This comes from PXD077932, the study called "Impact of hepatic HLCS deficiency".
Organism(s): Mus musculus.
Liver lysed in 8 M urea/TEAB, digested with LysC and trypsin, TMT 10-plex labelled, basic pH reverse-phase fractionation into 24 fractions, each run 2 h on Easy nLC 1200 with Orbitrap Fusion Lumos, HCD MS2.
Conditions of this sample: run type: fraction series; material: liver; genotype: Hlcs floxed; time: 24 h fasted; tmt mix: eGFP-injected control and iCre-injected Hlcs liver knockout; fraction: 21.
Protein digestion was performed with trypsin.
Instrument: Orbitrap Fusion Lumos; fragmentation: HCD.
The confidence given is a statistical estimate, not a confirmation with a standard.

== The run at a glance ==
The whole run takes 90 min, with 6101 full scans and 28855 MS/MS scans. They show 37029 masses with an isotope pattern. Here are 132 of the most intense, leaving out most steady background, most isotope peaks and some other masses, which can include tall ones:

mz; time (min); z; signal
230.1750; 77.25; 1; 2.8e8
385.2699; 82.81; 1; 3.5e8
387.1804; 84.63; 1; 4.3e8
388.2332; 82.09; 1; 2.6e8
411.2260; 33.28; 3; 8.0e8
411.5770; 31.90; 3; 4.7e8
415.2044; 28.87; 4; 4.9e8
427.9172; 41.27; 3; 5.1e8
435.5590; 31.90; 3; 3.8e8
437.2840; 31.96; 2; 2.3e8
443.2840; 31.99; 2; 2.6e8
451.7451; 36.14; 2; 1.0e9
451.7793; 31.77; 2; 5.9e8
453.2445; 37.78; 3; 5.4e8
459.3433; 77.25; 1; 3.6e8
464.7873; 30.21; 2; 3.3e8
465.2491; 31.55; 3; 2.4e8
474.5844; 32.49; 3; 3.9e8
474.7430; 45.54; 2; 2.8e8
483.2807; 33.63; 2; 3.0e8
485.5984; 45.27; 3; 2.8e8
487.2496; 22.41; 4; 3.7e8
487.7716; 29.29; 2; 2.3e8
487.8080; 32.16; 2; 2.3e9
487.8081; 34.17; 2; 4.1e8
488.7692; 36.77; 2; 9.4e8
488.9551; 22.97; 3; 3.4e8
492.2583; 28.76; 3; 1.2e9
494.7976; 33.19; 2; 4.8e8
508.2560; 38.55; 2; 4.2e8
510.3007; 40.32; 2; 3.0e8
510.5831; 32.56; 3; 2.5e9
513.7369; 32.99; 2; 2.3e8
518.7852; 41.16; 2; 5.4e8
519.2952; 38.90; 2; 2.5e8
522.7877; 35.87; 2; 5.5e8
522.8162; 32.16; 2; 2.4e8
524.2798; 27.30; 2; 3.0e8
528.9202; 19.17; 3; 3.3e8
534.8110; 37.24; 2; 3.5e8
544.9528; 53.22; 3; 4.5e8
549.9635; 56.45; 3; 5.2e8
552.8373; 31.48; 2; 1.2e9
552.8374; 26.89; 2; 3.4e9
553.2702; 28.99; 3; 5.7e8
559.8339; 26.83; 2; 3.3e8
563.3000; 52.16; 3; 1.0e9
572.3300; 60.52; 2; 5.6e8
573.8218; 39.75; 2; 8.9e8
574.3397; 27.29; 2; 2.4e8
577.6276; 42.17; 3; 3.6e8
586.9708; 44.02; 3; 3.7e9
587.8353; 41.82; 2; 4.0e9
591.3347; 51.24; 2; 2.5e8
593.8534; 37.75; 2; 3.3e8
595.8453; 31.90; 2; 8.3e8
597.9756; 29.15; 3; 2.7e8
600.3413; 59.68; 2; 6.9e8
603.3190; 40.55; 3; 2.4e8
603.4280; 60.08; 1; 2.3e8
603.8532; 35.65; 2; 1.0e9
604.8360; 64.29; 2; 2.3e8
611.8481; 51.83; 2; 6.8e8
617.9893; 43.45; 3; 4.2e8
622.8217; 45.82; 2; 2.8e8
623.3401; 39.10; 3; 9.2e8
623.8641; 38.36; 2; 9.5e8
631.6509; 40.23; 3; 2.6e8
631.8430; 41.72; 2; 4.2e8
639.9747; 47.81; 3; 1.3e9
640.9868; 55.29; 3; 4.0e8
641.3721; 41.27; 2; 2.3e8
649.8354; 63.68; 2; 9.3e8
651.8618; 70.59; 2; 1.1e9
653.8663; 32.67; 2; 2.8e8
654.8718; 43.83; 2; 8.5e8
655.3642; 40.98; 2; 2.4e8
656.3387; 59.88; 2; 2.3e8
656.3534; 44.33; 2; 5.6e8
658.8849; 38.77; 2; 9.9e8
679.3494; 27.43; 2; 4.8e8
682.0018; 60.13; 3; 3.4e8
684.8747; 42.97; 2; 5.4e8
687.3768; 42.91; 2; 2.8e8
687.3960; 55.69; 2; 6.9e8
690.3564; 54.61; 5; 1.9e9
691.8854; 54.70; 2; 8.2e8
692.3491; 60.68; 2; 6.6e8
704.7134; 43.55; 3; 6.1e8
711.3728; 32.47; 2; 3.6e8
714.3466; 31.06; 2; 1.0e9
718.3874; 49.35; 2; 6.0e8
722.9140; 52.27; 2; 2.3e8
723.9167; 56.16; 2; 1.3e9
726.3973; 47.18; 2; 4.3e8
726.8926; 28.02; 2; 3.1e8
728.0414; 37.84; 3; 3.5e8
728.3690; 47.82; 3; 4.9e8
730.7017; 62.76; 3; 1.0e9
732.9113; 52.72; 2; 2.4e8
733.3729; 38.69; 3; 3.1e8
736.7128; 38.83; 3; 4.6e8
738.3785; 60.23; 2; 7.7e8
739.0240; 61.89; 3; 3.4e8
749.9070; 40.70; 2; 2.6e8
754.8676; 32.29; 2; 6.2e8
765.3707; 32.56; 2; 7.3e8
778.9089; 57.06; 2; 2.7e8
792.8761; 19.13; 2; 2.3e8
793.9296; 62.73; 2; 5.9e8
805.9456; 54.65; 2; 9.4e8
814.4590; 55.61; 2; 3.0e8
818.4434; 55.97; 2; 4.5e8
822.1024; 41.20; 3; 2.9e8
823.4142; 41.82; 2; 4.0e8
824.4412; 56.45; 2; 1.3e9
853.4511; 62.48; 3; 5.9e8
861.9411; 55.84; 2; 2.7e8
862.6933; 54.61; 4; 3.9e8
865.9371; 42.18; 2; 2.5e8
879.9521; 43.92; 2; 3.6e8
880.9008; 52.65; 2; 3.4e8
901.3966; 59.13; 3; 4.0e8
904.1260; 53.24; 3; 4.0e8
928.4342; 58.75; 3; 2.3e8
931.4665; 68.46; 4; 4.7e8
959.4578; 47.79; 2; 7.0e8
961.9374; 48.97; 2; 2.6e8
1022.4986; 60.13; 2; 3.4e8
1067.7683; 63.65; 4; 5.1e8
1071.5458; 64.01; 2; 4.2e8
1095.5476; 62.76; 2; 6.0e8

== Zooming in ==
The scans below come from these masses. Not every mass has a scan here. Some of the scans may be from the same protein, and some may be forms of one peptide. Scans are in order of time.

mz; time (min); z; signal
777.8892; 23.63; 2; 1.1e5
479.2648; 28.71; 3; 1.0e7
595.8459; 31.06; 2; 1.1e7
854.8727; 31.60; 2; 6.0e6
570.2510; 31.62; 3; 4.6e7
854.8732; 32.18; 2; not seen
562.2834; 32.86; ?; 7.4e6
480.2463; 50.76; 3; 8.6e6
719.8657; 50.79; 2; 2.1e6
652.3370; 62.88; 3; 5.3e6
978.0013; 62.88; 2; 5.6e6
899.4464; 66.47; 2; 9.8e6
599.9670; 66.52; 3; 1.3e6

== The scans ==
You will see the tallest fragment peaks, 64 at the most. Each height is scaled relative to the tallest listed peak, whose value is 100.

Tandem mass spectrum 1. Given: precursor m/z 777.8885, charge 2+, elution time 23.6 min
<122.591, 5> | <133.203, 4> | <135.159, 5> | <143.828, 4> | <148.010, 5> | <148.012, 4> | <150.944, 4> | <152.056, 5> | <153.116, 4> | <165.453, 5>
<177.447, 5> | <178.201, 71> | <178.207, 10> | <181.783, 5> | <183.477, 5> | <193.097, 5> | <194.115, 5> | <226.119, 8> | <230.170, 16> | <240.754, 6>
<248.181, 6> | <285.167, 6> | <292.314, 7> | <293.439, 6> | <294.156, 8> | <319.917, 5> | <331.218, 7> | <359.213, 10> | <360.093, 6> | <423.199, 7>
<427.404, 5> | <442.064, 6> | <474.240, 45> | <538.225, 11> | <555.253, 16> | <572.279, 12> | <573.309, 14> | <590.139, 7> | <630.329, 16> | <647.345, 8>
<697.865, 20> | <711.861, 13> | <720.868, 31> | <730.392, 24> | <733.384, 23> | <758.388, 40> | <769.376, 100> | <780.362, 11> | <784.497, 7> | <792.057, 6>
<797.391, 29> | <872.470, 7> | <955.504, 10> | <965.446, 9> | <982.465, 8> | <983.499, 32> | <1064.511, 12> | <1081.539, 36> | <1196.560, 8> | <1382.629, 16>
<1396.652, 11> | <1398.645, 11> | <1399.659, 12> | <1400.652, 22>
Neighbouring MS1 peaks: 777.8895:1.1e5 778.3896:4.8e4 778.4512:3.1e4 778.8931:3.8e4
Fragment assignments:
ion	m/z
y5	572.279
y7 +PQ	797.391
y9 +GQ	982.465
y10 +V	1081.539
y11 +D	1196.560
b1 +(+229.16)-E	359.213
b2 +D	474.240
b3 +V	573.309
b4 +G	630.329
b5 +Q	758.388
b7 +PQ	983.499
b10++ +PGR	647.345
b11++ +E	711.861
y5-NH3	555.253
y7-NH3	780.362
y9-NH3	965.446
y10-NH3	1064.511
a1	331.218
a5	730.392
a7	955.504
parent-NH3++	769.376
internal-QP	226.119
whole tag	230.170
Rank 1: (+229.16)-EDVGQPQPGREN 0.99
From: Transgelin-2 (Tagln2, Q9WVA4)

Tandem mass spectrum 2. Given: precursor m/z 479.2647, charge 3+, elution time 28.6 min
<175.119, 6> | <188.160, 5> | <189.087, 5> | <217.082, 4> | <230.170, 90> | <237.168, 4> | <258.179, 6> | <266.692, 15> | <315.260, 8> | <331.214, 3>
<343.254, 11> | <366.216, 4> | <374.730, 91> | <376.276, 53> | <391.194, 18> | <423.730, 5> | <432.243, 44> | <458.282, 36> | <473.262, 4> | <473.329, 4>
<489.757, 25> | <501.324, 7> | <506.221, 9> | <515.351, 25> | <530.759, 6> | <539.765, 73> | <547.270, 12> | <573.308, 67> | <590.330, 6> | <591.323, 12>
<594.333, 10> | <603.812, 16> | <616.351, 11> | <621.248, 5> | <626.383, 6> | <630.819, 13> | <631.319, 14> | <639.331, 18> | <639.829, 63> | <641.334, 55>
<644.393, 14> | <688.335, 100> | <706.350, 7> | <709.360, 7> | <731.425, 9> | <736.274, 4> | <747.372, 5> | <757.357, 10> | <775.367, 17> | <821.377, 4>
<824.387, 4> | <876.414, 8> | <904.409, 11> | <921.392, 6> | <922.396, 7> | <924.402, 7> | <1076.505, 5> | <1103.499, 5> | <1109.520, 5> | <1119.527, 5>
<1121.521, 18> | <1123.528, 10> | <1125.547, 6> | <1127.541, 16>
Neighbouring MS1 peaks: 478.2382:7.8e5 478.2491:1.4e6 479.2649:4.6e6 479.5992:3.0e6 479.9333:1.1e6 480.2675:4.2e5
Fragment assignments:
ion	m/z
y1 +K(+229.16)	376.276
y2++ +R	266.692
y3++ +E	331.214
y4++ +S	374.730
y5++ +D	432.243
y6++ +D	489.757
y7++ +D	547.270
b1 +(+229.16)-L	343.254
b2 +D	458.282
b3 +D	573.308
b4 +D	688.335
b5 +S	775.367
b6 +E	904.409
b7++ +R	530.759
y2-NH3	515.351
y2-NH3++	258.179
y3-NH3	644.393
y4-NH3	731.425
y4-NH3++	366.216
y5-NH3++	423.730
y7-NH3	1076.505
b5-H2O	757.357
a1	315.260
a5	747.372
a6	876.414
parent-H2O+++	473.262
internal-SE-CO	189.087
internal-SE	217.082
whole tag	230.170
Rank 1: (+229.16)-LDDDSERK(+229.16) 0.99
From: Cullin-associated NEDD8-dissociated protein 1 (Cand1, Q6ZQ38)

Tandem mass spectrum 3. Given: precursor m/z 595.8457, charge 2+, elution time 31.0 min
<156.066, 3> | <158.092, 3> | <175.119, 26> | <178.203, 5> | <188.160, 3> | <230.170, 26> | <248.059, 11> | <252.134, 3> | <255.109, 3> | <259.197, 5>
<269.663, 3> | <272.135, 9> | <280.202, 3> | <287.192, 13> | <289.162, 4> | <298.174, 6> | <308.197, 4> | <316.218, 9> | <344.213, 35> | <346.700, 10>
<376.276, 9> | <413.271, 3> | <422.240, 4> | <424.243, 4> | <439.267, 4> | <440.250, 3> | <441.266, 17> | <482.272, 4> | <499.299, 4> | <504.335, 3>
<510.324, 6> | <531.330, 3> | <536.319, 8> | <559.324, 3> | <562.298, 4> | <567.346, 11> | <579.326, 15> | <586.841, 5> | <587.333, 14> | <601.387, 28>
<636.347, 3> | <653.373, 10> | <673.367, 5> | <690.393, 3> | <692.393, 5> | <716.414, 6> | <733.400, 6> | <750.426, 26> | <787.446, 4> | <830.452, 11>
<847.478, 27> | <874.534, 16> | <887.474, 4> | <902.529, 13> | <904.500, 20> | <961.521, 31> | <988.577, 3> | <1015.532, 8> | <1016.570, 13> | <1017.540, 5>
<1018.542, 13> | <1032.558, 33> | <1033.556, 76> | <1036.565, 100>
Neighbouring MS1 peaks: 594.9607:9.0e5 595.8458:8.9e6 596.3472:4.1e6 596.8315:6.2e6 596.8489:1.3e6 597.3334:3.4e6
Fragment assignments:
ion	m/z
y1 +R	175.119
y2 +N	289.162
y4 +PI	499.299
y6 +GP	653.373
y7 +P	750.426
y8 +P	847.478
y8++	424.243
y9 +G	904.500
b1 +(+229.16)-G	287.192
b2 +G	344.213
b3 +P	441.266
b6 +PGP	692.393
b8 +PI	902.529
b9 +N	1016.570
y1-NH3	158.092
y2-NH3	272.135
y4-NH3	482.272
y5-NH3	579.326
y6-NH3	636.347
y7-NH3	733.400
y8-NH3	830.452
y9-NH3	887.474
a1	259.197
a2	316.218
a3	413.271
a8	874.534
a9	988.577
parent-H2O++	586.841
parent-NH3++	587.333
internal-GPP	252.134
internal-PPI	308.197
internal-PPIN	422.240
internal-PPGPPI	559.324
whole tag	230.170
Rank 1: (+229.16)-GGPPGPPINR 0.99
From: Eukaryotic translation initiation factor 4 gamma 1 (Eif4g1, Q6NZJ6)

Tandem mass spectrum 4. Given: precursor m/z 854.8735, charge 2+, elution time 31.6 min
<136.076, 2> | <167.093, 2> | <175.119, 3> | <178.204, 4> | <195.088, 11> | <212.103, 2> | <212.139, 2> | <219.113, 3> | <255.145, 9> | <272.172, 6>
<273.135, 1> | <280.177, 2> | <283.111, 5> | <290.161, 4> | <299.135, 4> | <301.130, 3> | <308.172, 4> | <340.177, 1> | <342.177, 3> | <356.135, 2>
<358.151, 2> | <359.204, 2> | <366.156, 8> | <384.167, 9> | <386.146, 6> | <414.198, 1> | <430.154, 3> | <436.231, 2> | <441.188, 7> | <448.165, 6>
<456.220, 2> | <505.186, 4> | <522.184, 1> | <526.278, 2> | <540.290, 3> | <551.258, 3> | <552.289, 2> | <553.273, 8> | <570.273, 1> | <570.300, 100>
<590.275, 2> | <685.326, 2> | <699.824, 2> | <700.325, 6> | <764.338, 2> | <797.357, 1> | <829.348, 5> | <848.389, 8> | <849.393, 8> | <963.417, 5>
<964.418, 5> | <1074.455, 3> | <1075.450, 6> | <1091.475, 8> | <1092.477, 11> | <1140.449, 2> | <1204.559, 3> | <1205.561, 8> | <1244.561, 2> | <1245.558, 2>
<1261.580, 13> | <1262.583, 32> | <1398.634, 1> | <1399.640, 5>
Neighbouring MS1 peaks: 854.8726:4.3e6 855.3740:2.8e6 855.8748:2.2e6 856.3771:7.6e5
Fragment assignments:
ion	m/z
y1 +R	175.119
y2 +P	272.172
y3 +S	359.204
y5 +PN	570.300
y6 +D	685.326
y7 +Y	848.389
y8 +D	963.417
y9 +Q	1091.475
y10 +I	1204.559
y11 +G	1261.580
y12 +H	1398.634
y12++	699.824
b3 +M(+15.99)YH	448.165
b4 +G	505.186
y2-NH3	255.145
y3-NH3	342.177
y4-NH3	456.220
y5-H2O	552.289
y5-NH3	553.273
y9-NH3	1074.455
y11-NH3	1244.561
b3-CH4SO	384.167
b3-H2O	430.154
b4-CH4SO	441.188
b7-CH4SO	797.357
b9-CH4SO	1075.450
a2	283.111
internal-HG-CO	167.093
internal-HG	195.088
internal-PN	212.103
internal-YH-CO	273.135
internal-PNS	299.135
internal-YH	301.130
internal-HGI	308.172
internal-YHG	358.151
internal-GIQD	414.198
internal-HGIQ	436.231
internal-QDYD	522.184
Imm-Y	136.076
y7 iso1	849.393
y8 iso1	964.418
y11-NH3 iso1	1245.558
Rank 1: M(+15.99)YHGIQDYDPNSPR 0.99
From: Phytanoyl-CoA dioxygenase, peroxisomal (Phyh, O35386)

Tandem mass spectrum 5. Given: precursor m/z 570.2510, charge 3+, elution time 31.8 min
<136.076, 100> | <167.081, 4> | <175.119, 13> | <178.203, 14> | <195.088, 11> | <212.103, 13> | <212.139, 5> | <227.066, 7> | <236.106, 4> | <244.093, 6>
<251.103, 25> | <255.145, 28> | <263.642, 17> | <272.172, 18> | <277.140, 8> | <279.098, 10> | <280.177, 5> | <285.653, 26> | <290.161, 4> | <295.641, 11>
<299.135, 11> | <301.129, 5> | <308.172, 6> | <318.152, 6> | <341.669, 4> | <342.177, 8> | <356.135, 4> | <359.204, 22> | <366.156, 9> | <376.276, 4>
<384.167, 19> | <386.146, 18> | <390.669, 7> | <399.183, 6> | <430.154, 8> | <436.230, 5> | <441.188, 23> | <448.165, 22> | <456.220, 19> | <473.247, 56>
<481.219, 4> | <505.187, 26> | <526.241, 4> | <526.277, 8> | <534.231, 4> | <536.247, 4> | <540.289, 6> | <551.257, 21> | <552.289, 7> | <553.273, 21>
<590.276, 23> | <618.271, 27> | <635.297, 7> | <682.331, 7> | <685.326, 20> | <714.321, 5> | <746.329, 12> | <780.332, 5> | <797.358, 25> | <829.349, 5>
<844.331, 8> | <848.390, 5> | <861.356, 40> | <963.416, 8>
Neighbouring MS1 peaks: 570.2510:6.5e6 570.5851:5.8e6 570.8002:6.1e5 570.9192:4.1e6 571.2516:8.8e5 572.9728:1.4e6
The same neutral mass as scan 4, in a different charge state and at about the same time. Recurring here: that scan's b3, b4, y1, y2, y3, y6, y7 and y8.
Fragment assignments:
ion	m/z
y1 +R	175.119
y2 +P	272.172
y3 +S	359.204
y4 +N	473.247
y5++ +P	285.653
y6 +D	685.326
y7 +Y	848.390
y8 +D	963.416
b3 +M(+15.99)YH	448.165
b4 +G	505.187
b5 +I	618.271
b6 +Q	746.329
b7 +D	861.356
y2-NH3	255.145
y3-NH3	342.177
y4-NH3	456.220
y5-H2O	552.289
y5-NH3	553.273
y5-NH3++	277.140
b3-CH4SO	384.167
b3-H2O	430.154
b4-CH4SO	441.188
b4-H2O++	244.093
b6-CH4SO	682.331
b7-CH4SO	797.358
b7-NH3	844.331
a5	590.276
internal-HG	195.088
internal-PN	212.103
internal-DY-CO	251.103
internal-DY	279.098
internal-PNS	299.135
internal-YH	301.129
internal-HGI	308.172
internal-HGIQ	436.230
Imm-Y	136.076
Rank 1: M(+15.99)YHGIQDYDPNSPR 0.95
From: Phytanoyl-CoA dioxygenase, peroxisomal (Phyh, O35386)

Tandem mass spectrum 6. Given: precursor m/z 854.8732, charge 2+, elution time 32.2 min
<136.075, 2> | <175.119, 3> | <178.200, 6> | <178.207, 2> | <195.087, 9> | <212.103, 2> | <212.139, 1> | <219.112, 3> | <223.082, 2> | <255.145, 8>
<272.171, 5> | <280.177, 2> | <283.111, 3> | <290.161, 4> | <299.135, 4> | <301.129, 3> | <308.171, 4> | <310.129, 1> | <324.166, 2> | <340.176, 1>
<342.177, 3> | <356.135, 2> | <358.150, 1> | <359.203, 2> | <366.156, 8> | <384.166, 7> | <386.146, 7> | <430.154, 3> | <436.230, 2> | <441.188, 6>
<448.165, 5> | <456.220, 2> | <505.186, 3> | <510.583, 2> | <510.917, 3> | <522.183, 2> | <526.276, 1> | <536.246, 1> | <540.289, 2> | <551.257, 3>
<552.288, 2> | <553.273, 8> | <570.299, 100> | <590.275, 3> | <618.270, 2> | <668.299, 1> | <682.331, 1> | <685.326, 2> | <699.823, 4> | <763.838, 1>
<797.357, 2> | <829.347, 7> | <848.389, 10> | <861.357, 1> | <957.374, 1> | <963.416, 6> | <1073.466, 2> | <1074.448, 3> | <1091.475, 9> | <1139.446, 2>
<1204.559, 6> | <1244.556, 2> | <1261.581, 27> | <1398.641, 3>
The same precursor as scan 4. The peaks in common include that scan's y6, y7, y8, y9, y10, y11, y12 and y12++.
Fragment assignments:
ion	m/z
y1 +R	175.119
y2 +P	272.171
y3 +S	359.203
y5 +PN	570.299
y6 +D	685.326
y7 +Y	848.389
y8 +D	963.416
y9 +Q	1091.475
y10 +I	1204.559
y11 +G	1261.581
y12 +H	1398.641
y12++	699.823
b3 +M(+15.99)YH	448.165
b4 +G	505.186
b5 +I	618.270
b7 +QD	861.357
b9 +YD	1139.446
y2-NH3	255.145
y3-NH3	342.177
y4-NH3	456.220
y5-H2O	552.288
y5-NH3	553.273
y6-NH3	668.299
y9-H2O	1073.466
y9-NH3	1074.448
y11-NH3	1244.556
b3-CH4SO	384.166
b3-H2O	430.154
b4-CH4SO	441.188
b6-CH4SO	682.331
b7-CH4SO	797.357
a2	283.111
a5	590.275
internal-HG	195.087
internal-PN	212.103
internal-PNS	299.135
internal-YH	301.129
internal-HGI	308.171
internal-YHG	358.150
internal-HGIQ	436.230
internal-QDYD	522.183
Imm-Y	136.075
Rank 1: M(+15.99)YHGIQDYDPNSPR 0.99
From: Phytanoyl-CoA dioxygenase, peroxisomal (Phyh, O35386)

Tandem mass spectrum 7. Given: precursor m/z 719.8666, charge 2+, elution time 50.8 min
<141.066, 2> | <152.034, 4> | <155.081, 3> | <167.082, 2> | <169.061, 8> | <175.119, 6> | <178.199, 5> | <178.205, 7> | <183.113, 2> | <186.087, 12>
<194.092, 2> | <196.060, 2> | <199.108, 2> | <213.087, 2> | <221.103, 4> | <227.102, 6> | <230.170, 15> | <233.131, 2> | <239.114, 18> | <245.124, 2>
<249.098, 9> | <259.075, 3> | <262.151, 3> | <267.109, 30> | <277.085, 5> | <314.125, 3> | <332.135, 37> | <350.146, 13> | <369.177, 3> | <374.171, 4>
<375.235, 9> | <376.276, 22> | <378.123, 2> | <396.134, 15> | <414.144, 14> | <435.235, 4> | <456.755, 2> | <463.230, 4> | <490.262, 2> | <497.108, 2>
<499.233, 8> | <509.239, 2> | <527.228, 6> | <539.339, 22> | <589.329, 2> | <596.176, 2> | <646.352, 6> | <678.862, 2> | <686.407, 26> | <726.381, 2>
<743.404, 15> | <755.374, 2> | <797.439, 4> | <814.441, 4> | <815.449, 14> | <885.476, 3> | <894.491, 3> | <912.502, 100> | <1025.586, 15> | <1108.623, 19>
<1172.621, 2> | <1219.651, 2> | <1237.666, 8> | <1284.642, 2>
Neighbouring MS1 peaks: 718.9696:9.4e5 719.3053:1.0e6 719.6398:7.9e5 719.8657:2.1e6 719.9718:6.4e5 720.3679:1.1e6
Fragment assignments:
ion	m/z
y1 +K(+229.16)	376.276
y2 +Y	539.339
y3 +F	686.407
y4 +E	815.449
y5 +P	912.502
y5++	456.755
y6 +L	1025.586
y7 +M(+15.99)	1172.621
b2 +HE	267.109
b3 +M(+15.99)	414.144
b4 +L	527.228
y4-H2O	797.439
y5-H2O	894.491
y7-CH4SO	1108.623
y8-CH4SO	1237.666
y8-NH3	1284.642
b2-H2O	249.098
b3-CH4SO	350.146
b3-H2O	396.134
b4-CH4SO	463.230
a2	239.114
a4	499.233
internal-PE-CO	199.108
internal-PE	227.102
internal-EM(+15.99)-H2O	259.075
internal-EM(+15.99)	277.085
internal-PEF	374.171
whole tag	230.170
Rank 1: HEM(+15.99)LPEFYK(+229.16) 0.99
From: Cullin-associated NEDD8-dissociated protein 1 (Cand1, Q6ZQ38)

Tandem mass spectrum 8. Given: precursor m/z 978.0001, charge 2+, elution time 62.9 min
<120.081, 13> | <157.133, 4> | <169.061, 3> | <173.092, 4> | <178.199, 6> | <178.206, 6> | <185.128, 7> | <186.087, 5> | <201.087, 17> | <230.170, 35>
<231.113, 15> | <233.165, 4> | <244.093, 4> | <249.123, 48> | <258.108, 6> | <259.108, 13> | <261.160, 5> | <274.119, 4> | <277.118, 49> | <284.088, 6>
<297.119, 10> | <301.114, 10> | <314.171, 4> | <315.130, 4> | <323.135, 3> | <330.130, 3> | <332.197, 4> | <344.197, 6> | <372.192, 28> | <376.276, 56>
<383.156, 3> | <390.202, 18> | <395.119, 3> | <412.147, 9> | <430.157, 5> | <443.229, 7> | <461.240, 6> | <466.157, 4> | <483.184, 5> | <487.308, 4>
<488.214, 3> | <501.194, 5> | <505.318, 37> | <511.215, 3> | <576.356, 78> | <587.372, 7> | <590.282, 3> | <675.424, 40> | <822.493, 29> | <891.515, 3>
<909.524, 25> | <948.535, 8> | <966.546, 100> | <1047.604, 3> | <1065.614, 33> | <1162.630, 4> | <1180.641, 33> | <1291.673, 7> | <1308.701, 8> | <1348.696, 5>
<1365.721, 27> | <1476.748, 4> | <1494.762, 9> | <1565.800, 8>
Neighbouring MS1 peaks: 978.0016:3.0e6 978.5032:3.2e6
Fragment assignments:
ion	m/z
y1 +K(+229.16)	376.276
y2 +E	505.318
y3 +A	576.356
y4 +V	675.424
y5 +F	822.493
y6 +S	909.524
y7 +G	966.546
y8 +V	1065.614
y9 +D	1180.641
y10 +Q	1308.701
y11 +G	1365.721
y12 +E	1494.762
y13 +A	1565.800
b2 +EF	277.118
b3 +L	390.202
b4 +A	461.240
b5 +E	590.282
y2-H2O	487.308
y6-H2O	891.515
y7-H2O	948.535
y8-H2O	1047.604
y9-H2O	1162.630
y10-NH3	1291.673
y11-NH3	1348.696
y12-H2O	1476.748
b2-H2O	259.108
b3-H2O	372.192
b4-H2O	443.229
a2	249.123
internal-LA-CO	157.133
internal-AE-CO	173.092
internal-LA	185.128
internal-GQ	186.087
internal-AE	201.087
internal-FL-CO	233.165
internal-QD	244.093
internal-AEG	258.108
internal-FL	261.160
internal-EGQ-H2O	297.119
internal-GQD	301.114
internal-LAE	314.171
internal-EGQ	315.130
internal-FLA	332.197
internal-EGQD	430.157
Imm-F	120.081
whole tag	230.170
Rank 1: EFLAEGQDVGSFVAEK(+229.16) 0.99
From: Eukaryotic translation initiation factor 4 gamma 1 (Eif4g1, Q6NZJ6)

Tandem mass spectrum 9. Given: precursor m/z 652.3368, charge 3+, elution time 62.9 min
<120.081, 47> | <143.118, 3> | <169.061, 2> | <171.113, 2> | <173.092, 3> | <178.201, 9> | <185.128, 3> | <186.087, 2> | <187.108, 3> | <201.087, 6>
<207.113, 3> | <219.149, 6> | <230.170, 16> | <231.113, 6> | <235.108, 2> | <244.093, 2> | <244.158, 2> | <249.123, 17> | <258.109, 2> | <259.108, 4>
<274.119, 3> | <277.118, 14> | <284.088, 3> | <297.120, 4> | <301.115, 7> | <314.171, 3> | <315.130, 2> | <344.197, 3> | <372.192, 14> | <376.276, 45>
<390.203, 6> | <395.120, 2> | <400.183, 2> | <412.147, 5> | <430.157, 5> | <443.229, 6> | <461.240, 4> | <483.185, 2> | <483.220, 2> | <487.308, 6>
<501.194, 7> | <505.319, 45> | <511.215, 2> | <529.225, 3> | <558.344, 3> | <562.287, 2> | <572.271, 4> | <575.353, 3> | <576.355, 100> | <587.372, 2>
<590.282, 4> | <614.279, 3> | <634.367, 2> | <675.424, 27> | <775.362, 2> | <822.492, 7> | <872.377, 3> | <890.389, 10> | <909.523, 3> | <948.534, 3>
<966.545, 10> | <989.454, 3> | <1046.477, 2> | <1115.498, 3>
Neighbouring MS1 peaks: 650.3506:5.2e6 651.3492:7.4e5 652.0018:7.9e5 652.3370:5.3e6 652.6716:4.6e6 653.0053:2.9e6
The same neutral mass as scan 8, in a different charge state and at about the same time. The peaks in common include that scan's b5, y1, y2, y3, y4, y5, y6 and y7.
Fragment assignments:
ion	m/z
y1 +K(+229.16)	376.276
y2 +E	505.319
y3 +A	576.355
y4 +V	675.424
y5 +F	822.492
y6 +S	909.523
y7 +G	966.545
b2 +EF	277.118
b3 +L	390.203
b4 +A	461.240
b5 +E	590.282
b7 +GQ	775.362
b8 +D	890.389
b9 +V	989.454
b10 +G	1046.477
y2-H2O	487.308
y2-H2O++	244.158
y3-H2O	558.344
y7-H2O	948.534
b2-H2O	259.108
b3-H2O	372.192
b4-H2O	443.229
b5-H2O	572.271
b8-H2O	872.377
b11-H2O	1115.498
a2	249.123
a5	562.287
internal-VA-CO	143.118
internal-VA	171.113
internal-AE-CO	173.092
internal-LA	185.128
internal-GQ	186.087
internal-AE	201.087
internal-SF-CO	207.113
internal-SF	235.108
internal-QD	244.093
internal-AEG	258.109
internal-EGQ-H2O	297.120
internal-GQD	301.115
internal-LAE	314.171
internal-EGQ	315.130
internal-GQDV	400.183
internal-EGQD	430.157
Imm-F	120.081
whole tag	230.170
Rank 1: EFLAEGQDVGSFVAEK(+229.16) 0.99
From: Eukaryotic translation initiation factor 4 gamma 1 (Eif4g1, Q6NZJ6)

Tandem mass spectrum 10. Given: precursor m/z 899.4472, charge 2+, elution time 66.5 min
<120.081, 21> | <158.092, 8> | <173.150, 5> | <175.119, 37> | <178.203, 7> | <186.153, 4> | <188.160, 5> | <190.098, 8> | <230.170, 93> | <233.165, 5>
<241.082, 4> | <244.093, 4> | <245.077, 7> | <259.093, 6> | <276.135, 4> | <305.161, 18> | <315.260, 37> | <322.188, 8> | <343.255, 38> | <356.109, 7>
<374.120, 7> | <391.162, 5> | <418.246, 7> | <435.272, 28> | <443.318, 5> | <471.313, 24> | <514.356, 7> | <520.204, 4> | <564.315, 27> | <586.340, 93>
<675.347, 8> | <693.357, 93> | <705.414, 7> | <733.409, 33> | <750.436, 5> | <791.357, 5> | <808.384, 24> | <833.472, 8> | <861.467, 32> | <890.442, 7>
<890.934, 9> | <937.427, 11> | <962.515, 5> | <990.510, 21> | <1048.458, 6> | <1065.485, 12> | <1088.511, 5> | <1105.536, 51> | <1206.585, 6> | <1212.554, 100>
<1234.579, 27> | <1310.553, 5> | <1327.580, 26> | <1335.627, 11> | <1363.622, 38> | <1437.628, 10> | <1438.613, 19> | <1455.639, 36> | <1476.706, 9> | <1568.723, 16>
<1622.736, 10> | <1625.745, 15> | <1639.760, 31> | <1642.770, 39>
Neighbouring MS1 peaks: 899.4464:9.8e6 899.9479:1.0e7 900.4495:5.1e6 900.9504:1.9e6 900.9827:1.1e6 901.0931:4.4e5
Fragment assignments:
ion	m/z
y1 +R	175.119
y2 +F	322.188
y3 +L	435.272
y4 +E	564.315
y5 +E	693.357
y6 +D	808.384
y7 +E	937.427
y8 +Q	1065.485
y9 +F	1212.554
y10 +D	1327.580
y11 +Q	1455.639
b1 +(+229.16)-I	343.255
b2 +Q	471.313
b3 +D	586.340
b4 +F	733.409
b5 +Q	861.467
b6 +E	990.510
b7 +D	1105.536
b8 +E	1234.579
b9 +E	1363.622
b10 +L	1476.706
y1-NH3	158.092
y2-NH3	305.161
y3-NH3	418.246
y5-H2O	675.347
y6-NH3	791.357
y8-NH3	1048.458
y10-NH3	1310.553
y11-H2O	1437.628
y11-NH3	1438.613
b7-NH3	1088.511
a1	315.260
a2	443.318
a4	705.414
a5	833.472
a6	962.515
a8	1206.585
a9	1335.627
parent-H2O++	890.442
parent-NH3++	890.934
internal-EE-H2O	241.082
internal-QD	244.093
internal-ED	245.077
internal-EE	259.093
internal-FQ	276.135
internal-EDE-H2O	356.109
internal-EDE	374.120
internal-QDF	391.162
internal-DFQE	520.204
Imm-F	120.081
whole tag	230.170
Rank 1: (+229.16)-IQDFQEDEELFR 0.99
From: Phytanoyl-CoA dioxygenase, peroxisomal (Phyh, O35386)

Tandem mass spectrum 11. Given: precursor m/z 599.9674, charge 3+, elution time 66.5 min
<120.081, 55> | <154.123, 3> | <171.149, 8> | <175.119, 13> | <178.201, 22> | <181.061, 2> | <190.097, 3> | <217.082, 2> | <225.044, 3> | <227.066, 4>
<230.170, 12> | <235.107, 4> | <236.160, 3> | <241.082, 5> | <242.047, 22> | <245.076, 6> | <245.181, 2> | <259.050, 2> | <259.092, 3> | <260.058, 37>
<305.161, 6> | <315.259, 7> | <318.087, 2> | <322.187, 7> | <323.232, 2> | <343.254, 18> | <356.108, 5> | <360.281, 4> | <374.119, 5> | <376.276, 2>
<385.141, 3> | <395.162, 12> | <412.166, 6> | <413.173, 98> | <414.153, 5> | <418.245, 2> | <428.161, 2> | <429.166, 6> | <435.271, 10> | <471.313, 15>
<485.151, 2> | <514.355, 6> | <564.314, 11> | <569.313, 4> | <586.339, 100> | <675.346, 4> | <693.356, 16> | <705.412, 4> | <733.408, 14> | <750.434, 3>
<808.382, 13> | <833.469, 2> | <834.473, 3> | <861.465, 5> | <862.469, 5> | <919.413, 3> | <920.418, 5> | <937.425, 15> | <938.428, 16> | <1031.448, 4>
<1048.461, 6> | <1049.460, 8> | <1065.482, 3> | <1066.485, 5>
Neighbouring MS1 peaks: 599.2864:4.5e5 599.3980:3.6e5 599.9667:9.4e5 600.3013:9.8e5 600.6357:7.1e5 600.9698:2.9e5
Same neutral mass as scan 10, at another charge and at about the same time. Recurring here: scan 10's y1, y2, y3, y4, y5, y6, y7 and y8.
Fragment assignments:
ion	m/z
y1 +R	175.119
y2 +F	322.187
y3 +L	435.271
y4 +E	564.314
y5 +E	693.356
y6 +D	808.382
y7 +E	937.425
y8 +Q	1065.482
b1 +(+229.16)-I	343.254
b2 +Q	471.313
b3 +D	586.339
b4 +F	733.408
b5 +Q	861.465
y2-NH3	305.161
y3-NH3	418.245
y5-H2O	675.346
y7-H2O	919.413
y8-NH3	1048.461
b3-NH3	569.313
a1	315.259
a4	705.412
a5	833.469
internal-ED-CO	217.082
internal-ED-H2O	227.066
internal-EE-H2O	241.082
internal-ED	245.076
internal-EE	259.092
internal-EDE-H2O	356.108
internal-EDE	374.119
Imm-F	120.081
whole tag	230.170
b5 iso1	862.469
y7 iso1	938.428
y8-NH3 iso1	1049.460
Rank 1: (+229.16)-IQDFQEDEELFR 0.99
From: Phytanoyl-CoA dioxygenase, peroxisomal (Phyh, O35386)

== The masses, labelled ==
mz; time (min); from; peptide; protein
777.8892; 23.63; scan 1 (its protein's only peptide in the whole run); (+229.16)-EDVGQPQPGREN; Tagln2 (rests on one peptide)
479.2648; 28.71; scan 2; (+229.16)-LDDDSERK(+229.16); Cand1
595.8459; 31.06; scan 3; (+229.16)-GGPPGPPINR; Eif4g1
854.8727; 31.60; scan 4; M(+15.99)YHGIQDYDPNSPR; Phyh
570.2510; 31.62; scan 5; M(+15.99)YHGIQDYDPNSPR; Phyh
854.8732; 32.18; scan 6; M(+15.99)YHGIQDYDPNSPR; Phyh
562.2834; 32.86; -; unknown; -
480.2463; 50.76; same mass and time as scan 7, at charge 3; HEM(+15.99)LPEFYK(+229.16); Cand1
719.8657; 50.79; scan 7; HEM(+15.99)LPEFYK(+229.16); Cand1
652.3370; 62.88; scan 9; EFLAEGQDVGSFVAEK(+229.16); Eif4g1
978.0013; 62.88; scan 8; EFLAEGQDVGSFVAEK(+229.16); Eif4g1
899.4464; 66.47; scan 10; (+229.16)-IQDFQEDEELFR; Phyh
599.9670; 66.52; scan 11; (+229.16)-IQDFQEDEELFR; Phyh

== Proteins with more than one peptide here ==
- Scans 2 and 7: 2 peptides of Cullin-associated NEDD8-dissociated protein 1 (Cand1, Q6ZQ38). These scans cover residues 41-48 and 365-373 of its 1230 residues.
- Scans 3, 8 and 9: 2 peptides of Eukaryotic translation initiation factor 4 gamma 1 (Eif4g1, Q6NZJ6). These scans cover residues 1037-1046 and 1405-1420 of its 1600 residues.
- Scans 4, 5, 6, 10 and 11: 2 peptides of Phytanoyl-CoA dioxygenase, peroxisomal (Phyh, O35386). These scans cover residues 121-132 and 232-245 of its 338 residues.